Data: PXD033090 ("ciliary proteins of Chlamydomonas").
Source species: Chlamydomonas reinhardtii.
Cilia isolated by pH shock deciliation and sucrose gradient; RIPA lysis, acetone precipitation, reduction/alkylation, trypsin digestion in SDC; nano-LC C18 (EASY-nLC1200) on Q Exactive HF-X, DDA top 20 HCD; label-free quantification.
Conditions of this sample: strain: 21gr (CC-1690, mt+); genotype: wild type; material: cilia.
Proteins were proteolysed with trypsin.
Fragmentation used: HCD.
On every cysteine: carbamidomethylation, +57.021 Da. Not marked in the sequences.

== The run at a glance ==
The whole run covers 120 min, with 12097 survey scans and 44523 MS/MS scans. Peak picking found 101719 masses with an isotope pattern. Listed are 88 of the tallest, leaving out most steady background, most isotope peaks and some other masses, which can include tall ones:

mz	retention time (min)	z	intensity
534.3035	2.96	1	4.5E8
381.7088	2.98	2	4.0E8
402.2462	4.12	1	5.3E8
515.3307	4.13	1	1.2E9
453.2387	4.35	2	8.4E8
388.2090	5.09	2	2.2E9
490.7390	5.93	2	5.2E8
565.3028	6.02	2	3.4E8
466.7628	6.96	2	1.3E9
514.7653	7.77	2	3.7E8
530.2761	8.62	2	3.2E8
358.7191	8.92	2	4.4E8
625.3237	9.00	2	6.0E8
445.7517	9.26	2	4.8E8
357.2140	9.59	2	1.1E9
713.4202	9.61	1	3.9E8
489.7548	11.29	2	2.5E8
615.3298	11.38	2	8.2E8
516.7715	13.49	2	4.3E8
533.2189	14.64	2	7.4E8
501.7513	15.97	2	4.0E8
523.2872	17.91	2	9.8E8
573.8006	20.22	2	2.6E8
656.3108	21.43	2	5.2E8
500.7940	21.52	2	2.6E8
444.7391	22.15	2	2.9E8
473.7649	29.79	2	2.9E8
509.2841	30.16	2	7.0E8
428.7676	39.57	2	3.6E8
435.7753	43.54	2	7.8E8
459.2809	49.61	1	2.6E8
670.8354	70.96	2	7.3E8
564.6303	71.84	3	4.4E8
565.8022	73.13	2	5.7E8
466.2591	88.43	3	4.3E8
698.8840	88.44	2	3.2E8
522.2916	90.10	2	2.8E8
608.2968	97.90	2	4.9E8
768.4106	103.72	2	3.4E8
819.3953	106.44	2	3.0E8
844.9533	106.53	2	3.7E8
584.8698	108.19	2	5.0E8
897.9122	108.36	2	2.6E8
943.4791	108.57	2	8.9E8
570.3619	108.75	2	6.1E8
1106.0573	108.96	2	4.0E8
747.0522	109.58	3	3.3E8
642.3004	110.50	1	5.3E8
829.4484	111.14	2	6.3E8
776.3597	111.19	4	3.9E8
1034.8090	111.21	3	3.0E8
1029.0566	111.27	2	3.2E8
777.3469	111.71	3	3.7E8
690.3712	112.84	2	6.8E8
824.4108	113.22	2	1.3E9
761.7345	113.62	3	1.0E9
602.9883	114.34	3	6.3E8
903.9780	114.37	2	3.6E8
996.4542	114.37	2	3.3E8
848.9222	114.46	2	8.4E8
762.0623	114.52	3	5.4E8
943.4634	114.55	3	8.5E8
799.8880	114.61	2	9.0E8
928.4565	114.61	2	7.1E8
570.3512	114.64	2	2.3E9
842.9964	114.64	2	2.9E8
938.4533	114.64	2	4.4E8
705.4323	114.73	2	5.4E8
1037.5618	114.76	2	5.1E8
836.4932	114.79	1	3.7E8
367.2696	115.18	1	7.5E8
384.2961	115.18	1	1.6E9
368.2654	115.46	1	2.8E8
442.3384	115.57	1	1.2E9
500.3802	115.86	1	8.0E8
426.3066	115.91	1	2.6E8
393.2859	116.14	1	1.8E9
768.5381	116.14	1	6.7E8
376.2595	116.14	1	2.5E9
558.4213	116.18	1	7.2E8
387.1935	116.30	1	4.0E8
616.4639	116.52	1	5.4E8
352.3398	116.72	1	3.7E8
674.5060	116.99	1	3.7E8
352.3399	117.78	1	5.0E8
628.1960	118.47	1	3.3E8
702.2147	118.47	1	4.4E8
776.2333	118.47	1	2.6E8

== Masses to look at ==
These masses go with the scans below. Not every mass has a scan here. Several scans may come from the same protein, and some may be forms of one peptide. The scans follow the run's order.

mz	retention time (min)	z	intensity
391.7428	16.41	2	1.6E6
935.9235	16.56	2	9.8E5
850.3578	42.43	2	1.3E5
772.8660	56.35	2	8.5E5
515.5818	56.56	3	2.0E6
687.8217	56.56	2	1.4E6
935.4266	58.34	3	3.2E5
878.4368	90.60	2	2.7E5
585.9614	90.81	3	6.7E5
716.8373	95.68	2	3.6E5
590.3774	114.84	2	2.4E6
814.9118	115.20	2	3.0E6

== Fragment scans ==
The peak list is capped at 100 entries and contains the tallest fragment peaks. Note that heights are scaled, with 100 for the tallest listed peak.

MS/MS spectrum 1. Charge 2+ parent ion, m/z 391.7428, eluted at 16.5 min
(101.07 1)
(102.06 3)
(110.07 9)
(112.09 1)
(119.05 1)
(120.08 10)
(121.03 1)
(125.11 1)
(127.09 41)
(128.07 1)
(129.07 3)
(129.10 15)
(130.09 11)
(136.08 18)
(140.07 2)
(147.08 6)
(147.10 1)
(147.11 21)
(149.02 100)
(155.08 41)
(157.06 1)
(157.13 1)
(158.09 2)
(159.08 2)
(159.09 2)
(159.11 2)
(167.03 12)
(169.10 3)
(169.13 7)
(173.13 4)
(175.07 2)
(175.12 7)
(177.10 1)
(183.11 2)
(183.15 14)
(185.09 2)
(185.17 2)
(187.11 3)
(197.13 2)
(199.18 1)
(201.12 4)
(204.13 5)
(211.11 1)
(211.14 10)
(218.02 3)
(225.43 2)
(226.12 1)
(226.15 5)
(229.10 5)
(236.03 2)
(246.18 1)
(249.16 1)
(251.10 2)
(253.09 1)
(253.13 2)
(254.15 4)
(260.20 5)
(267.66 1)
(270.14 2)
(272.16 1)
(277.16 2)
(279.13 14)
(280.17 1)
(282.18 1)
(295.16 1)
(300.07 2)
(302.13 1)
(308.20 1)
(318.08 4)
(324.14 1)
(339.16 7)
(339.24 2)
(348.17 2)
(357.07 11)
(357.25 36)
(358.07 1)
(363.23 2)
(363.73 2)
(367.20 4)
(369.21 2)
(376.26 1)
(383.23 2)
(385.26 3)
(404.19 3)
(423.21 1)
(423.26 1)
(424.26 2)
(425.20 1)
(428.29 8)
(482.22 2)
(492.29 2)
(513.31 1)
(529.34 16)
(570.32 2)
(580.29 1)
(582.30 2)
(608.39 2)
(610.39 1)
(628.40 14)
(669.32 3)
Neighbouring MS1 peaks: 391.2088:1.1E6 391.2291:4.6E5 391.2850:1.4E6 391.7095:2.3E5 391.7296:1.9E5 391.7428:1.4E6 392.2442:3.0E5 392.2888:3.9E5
Assignments:
ion	m/z
y1	147.11
y2	260.20
y3	357.25
y4	428.29
y5	529.34
y6	628.40
y7(2+)	363.23
b2	155.08
b3	254.15
y1-18	129.10
y1-17	130.09
y3-18	339.24
y6-18	610.39
a2	127.09
a3	226.15
p-17(2+)	383.23
internal TAP	270.14
internal VTA	272.16
internal APL	282.18
internal PVTA	369.21
Possible identities: {"GPVTAPLK": "99%"}

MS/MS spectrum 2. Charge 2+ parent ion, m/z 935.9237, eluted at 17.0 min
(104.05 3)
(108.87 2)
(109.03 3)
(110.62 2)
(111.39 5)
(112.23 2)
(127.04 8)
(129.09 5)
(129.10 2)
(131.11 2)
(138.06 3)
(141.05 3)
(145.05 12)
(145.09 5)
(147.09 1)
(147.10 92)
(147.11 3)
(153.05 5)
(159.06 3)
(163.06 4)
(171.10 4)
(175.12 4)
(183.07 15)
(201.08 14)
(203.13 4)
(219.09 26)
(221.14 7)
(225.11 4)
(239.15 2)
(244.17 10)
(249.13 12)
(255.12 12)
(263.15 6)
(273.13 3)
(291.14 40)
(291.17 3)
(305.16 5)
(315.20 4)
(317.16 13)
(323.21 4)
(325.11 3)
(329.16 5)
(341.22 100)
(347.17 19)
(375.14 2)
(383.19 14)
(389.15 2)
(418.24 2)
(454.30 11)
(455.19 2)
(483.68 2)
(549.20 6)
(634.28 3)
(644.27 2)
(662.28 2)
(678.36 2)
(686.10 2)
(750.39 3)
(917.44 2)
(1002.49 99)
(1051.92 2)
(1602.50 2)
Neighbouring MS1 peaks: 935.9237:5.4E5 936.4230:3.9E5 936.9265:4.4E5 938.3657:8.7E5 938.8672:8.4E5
Assignments: no ion series assigned
Possible identities: unassigned

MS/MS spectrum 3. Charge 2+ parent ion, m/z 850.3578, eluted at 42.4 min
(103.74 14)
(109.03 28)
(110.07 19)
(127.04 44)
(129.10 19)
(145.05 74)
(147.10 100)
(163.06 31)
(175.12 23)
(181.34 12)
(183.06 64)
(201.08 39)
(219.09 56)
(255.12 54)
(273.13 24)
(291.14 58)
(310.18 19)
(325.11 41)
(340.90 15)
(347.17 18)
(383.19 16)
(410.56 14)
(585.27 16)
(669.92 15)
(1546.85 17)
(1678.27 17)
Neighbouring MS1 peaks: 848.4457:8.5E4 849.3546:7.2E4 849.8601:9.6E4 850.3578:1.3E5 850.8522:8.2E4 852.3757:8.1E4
Assignments: no ion series assigned
Possible identities: no peptide assigned

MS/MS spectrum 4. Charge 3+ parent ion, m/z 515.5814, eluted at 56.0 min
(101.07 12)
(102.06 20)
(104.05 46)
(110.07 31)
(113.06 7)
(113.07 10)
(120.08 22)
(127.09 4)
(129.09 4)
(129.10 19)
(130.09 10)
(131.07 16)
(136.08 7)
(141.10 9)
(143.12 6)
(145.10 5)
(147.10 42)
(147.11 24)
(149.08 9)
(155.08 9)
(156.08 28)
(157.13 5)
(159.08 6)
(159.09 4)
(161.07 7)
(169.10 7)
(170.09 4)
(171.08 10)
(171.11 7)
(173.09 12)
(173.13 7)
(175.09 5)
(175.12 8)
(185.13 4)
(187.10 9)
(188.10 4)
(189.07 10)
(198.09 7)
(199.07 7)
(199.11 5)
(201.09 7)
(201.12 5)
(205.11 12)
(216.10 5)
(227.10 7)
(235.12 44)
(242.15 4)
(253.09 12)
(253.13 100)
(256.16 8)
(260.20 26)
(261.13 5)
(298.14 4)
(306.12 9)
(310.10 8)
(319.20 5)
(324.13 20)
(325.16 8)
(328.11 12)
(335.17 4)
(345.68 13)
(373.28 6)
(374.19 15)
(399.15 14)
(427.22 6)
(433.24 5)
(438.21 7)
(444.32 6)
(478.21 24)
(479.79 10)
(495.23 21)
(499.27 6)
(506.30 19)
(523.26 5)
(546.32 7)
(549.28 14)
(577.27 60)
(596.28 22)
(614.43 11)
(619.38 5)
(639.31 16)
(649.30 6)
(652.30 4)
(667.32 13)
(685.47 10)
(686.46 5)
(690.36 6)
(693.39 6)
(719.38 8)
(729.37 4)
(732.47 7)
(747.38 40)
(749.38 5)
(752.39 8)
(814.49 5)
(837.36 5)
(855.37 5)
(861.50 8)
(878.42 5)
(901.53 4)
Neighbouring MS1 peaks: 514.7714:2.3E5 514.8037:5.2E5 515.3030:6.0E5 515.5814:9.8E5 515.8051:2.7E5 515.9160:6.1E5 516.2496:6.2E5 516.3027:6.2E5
Assignments:
ion	m/z
y1	156.08
y2	253.13
y4	438.21
y5	495.23
y6	596.28
y7	667.32
y9	855.37
b2	253.09
b3	324.13
b5	478.21
b6	577.27
b7	690.36
b7(2+)	345.68
b8	747.38
b8(2+)	374.19
b9	878.42
y2-18	235.12
y7-18	649.30
y7-18(2+)	325.16
y9-18	837.36
b3-18	306.12
b8-18	729.37
a6	549.28
a8	719.38
internal PG-28	127.09
internal AP-28	141.10
internal LG-28	143.12
internal AT-28	145.10
internal PG	155.08
internal TG	159.08
internal GM-28	161.07
internal AP	169.10
internal LG	171.11
internal AT	173.09
internal GM	189.07
internal TGG-18	198.09
internal TGG	216.10
immonium Q	101.07
immonium M	104.05
immonium H	110.07
Possible identities: {"HDAPGVLGMATGGQPH": "99%"}

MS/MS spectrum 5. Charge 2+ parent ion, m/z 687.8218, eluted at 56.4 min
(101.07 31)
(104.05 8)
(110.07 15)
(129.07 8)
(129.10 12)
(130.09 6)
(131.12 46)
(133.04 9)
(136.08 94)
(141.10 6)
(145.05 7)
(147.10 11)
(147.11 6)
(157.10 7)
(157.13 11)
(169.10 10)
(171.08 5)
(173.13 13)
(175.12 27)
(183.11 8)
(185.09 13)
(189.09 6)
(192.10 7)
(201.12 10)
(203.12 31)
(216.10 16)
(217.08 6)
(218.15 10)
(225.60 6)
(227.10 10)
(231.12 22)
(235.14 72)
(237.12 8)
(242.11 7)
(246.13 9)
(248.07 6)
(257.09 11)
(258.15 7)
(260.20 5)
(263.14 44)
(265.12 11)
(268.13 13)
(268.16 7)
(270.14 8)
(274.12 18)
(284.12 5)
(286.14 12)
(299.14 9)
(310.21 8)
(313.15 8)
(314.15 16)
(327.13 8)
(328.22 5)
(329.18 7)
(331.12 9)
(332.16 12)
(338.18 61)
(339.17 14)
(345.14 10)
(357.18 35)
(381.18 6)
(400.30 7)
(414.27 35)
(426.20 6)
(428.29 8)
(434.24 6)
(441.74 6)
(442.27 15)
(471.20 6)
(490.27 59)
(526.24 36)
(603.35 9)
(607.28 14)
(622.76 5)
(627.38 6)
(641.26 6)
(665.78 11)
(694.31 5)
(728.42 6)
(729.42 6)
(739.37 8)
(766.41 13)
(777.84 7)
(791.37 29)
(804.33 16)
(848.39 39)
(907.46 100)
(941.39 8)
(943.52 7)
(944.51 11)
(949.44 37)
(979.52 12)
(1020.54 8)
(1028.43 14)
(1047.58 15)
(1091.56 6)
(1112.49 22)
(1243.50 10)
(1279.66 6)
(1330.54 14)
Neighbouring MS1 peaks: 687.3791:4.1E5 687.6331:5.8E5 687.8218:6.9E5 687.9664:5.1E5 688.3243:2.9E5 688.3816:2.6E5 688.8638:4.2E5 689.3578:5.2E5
Assignments:
ion	m/z
y1	175.12
y2	338.18
y5	607.28
y6	694.31
y7	791.37
y8	848.39
y9	949.44
y10	1112.49
b2	263.14
b3	426.20
a2	235.14
internal GPS	242.11
internal GPSP	339.17
immonium Y	136.08
Possible identities: {"VYYTGPSPGDYR": "99%"}
Probable co-eluting peptide: LCSEQLSSQSHYDYGMR, 3+, precursor 687.63. Ions: b2 274.12, y4 526.24, y6 804.33, y7 941.39, y8 1028.43, y11 1330.54

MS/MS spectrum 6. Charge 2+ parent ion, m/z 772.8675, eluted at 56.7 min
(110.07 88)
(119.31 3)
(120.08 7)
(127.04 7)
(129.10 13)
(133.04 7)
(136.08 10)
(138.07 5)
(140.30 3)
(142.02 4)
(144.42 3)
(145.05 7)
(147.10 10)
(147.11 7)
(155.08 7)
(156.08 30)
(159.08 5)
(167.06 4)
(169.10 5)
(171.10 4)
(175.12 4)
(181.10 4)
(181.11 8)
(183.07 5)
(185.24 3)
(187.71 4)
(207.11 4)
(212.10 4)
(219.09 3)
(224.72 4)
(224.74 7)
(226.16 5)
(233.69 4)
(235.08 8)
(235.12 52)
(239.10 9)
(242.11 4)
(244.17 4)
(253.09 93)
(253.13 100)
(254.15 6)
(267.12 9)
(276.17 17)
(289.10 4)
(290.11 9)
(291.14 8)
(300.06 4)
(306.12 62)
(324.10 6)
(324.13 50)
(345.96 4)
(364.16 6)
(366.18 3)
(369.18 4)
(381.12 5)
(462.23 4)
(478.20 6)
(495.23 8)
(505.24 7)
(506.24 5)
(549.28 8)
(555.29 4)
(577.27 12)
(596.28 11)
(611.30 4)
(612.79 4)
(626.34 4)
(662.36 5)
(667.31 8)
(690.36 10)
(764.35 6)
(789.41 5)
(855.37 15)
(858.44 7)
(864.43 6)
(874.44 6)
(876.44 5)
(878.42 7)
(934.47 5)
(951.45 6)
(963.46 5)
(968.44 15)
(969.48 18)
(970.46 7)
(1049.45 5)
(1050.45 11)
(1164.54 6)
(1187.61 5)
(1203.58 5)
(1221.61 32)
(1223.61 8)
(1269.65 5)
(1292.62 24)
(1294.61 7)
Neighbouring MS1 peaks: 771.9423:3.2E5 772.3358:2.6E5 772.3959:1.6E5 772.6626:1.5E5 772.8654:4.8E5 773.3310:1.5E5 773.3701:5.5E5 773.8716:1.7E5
The same neutral mass as scan 4, in a different charge state. The peaks in common include that scan's b7, b9, y1, y2, y5, y6, y7 and y9.
Assignments:
ion	m/z
y1	156.08
y2	253.13
y5	495.23
y6	596.28
y7	667.31
y9	855.37
y13	1221.61
y13(2+)	611.30
b2	253.09
b3	324.13
b5	478.20
b6	577.27
b7	690.36
b9	878.42
b13	1164.54
b14	1292.62
y1-18	138.07
y2-18	235.12
y3-17	364.16
y13-18	1203.58
b2-18	235.08
b3-18	306.12
a6	549.28
a7	662.36
p-17(2+)	764.35
internal PG	155.08
internal TG	159.08
internal AP	169.10
immonium H	110.07
Possible identities: {"HDAPGVLGMATGGQPH": "99%"}

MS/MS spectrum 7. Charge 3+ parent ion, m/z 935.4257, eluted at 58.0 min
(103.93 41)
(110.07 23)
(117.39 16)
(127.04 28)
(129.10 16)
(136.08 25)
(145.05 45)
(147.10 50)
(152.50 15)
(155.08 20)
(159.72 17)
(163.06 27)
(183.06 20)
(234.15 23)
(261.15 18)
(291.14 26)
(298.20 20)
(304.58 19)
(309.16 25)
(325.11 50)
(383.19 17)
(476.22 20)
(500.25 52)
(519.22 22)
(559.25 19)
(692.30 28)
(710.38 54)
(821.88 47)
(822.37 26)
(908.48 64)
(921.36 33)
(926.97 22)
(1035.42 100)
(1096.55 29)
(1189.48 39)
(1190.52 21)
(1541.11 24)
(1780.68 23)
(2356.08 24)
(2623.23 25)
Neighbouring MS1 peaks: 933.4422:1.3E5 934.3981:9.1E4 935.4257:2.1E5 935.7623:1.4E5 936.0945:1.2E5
Assignments:
ion	m/z
y2	234.15
y4	500.25
y6	710.38
y8	908.48
y10	1096.55
b4	476.22
b6	692.30
b8	921.36
b9	1035.42
b11	1189.48
y1-18	129.10
b5-18	559.25
internal PG	155.08
internal PGPG	309.16
internal PGSYN	519.22
immonium H	110.07
immonium Y	136.08
Possible identities: {"RFGDTDNDNPGPGSYNSTPTPLHESK as its M+1 isotope": "90%"}

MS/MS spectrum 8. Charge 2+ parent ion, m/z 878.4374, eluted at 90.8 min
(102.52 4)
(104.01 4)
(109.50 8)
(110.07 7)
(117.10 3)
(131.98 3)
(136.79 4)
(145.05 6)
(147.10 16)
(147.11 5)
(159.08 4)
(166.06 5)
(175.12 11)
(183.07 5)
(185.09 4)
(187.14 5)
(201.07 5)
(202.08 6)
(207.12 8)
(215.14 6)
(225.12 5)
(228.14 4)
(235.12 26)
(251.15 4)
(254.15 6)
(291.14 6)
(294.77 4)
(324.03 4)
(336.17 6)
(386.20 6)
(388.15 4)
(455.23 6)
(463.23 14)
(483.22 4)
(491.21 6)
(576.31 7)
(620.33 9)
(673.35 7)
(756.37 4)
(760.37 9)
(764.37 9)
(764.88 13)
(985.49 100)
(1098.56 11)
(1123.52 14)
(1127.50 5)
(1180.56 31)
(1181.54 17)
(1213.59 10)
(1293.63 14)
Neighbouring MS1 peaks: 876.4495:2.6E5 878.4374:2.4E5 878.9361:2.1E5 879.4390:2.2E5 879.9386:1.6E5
Assignments:
ion	m/z
y1	175.12
y6	620.33
y11	1123.52
y12	1180.56
y13	1293.63
y15(2+)	764.37
b4	463.23
b5	576.31
immonium H	110.07
y15(2+)+i	764.88
Possible identities: {"DLPHLGPGAYDSTGVTR": "90%"}
Probable co-eluting peptide: GTLNSADIPGASPGCLAR, 2+, precursor 878.94. Ions: b2 159.08, b4 386.20, y6 673.35, y7 760.37, y10 985.49, y12 1213.59

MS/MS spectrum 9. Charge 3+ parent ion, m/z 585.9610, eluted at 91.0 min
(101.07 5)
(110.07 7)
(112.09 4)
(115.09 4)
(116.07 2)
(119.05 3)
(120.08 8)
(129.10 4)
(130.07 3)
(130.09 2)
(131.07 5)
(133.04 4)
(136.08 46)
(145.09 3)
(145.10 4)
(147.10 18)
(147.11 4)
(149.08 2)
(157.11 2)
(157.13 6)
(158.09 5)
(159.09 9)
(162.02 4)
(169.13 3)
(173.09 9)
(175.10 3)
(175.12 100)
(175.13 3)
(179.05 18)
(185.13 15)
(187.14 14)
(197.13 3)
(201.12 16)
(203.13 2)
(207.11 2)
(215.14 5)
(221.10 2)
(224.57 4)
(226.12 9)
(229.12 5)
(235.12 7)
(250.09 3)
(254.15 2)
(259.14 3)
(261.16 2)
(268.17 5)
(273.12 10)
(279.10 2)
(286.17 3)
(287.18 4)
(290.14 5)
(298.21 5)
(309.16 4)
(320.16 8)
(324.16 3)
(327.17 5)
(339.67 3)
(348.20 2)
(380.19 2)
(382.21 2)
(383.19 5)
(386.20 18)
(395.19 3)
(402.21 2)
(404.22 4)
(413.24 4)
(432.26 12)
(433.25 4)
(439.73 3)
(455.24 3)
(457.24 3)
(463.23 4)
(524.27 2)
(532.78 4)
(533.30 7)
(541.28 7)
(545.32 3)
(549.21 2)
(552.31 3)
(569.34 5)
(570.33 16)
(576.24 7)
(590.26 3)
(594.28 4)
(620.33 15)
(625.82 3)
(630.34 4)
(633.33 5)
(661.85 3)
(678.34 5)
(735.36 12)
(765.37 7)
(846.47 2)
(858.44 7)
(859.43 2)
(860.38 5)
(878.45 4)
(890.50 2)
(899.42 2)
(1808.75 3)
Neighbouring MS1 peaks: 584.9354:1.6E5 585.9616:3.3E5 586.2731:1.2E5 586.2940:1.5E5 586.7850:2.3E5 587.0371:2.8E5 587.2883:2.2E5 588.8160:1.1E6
The same neutral mass as scan 8, in a different charge state and at about the same time. The peaks in common include scan 8's b4, y1 and y6.
Assignments:
ion	m/z
y1	175.12
y4	432.26
y5	533.30
y6	620.33
y7	735.36
b2	229.12
b4	463.23
b6	633.33
b9	858.44
y1-18	157.11
y1-17	158.09
y2-17	259.14
a2	201.12
internal PGA	226.12
internal LGP	268.17
internal LPH	348.20
immonium H	110.07
immonium R-17	112.09
immonium Y	136.08
Possible identities: {"DLPHLGPGAYDSTGVTR": "99%"}

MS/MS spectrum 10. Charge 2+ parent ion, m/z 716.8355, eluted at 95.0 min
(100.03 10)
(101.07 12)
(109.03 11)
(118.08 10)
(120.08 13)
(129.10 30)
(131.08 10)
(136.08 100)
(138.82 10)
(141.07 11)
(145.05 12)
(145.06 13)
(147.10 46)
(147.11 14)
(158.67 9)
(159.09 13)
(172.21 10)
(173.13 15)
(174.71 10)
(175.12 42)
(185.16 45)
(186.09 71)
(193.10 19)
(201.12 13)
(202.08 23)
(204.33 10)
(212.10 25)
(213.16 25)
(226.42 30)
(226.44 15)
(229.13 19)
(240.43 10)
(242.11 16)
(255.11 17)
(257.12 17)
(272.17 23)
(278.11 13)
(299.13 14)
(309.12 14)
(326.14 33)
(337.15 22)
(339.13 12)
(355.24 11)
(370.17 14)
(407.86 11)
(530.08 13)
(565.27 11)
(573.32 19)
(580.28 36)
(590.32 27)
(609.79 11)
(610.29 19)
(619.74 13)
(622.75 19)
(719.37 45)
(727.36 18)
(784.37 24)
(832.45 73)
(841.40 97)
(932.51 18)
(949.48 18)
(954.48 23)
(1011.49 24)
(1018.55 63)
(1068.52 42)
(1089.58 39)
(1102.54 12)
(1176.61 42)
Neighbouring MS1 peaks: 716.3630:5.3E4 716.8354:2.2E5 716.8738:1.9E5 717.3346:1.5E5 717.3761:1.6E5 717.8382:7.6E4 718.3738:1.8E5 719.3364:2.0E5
Assignments: no ion series assigned
Possible identities: unassigned
Part of the spectrum fits: GGAASASVLESALGSR, 2+, precursor 716.88. Ions: y1 175.12, b3 186.09, b4 257.12, y6 590.32, y7 719.37, y8 832.45, y10 1018.55

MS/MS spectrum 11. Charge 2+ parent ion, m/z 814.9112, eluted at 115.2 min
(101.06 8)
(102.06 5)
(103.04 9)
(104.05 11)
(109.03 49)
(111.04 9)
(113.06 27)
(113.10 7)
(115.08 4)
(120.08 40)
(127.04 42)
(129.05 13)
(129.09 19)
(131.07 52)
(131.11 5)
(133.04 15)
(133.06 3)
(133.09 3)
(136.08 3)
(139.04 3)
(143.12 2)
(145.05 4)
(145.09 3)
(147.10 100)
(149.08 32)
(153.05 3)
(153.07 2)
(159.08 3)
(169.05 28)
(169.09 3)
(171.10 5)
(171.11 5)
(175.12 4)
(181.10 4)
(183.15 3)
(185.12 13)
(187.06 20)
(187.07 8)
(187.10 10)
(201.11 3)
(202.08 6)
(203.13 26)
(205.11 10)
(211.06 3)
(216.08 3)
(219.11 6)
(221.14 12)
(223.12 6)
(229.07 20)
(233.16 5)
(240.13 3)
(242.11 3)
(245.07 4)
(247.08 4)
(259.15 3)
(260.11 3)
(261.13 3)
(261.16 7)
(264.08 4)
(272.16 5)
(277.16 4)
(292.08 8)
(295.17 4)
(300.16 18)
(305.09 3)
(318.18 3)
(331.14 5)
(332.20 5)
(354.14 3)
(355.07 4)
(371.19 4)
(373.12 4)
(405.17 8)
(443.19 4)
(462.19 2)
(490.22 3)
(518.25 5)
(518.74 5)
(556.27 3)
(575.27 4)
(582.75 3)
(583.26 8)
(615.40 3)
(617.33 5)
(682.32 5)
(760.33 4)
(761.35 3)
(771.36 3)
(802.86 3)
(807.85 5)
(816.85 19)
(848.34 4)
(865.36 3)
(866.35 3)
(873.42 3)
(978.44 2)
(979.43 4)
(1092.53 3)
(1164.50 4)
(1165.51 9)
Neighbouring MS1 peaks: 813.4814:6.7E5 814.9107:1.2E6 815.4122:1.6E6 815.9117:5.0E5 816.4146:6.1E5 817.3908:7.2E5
Assignments: no ion series assigned
Possible identities: unidentified

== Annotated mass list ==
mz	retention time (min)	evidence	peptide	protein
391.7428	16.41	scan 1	GPVTAPLK	Uncharacterized protein (A0A2K3D2E6)
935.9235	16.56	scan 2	not assigned	-
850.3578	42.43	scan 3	not assigned	-
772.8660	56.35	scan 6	HDAPGVLGMATGGQPH	Peptidyl-prolyl cis-trans isomerase (A8I2U9)
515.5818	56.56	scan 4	HDAPGVLGMATGGQPH	Peptidyl-prolyl cis-trans isomerase (A8I2U9)
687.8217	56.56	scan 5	VYYTGPSPGDYR	Uncharacterized protein (A0A2K3D2E6)
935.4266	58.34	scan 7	RFGDTDNDNPGPGSYNSTPTPLHESK as its M+1 isotope	Uncharacterized protein (A0A2K3D2E6)
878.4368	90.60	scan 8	DLPHLGPGAYDSTGVTR	Uncharacterized protein (A0A2K3D2E6)
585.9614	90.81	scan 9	DLPHLGPGAYDSTGVTR	Uncharacterized protein (A0A2K3D2E6)
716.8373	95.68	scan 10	not assigned	-
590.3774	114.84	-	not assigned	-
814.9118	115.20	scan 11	not assigned	-

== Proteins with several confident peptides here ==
- Scans 1, 5, 7, 8 and 9: 4 peptides of Uncharacterized protein (CHLRE_12g486700v5, A0A2K3D2E6). These scans cover residues 15-22, 57-82, 105-116 and 149-165 of its 384 residues.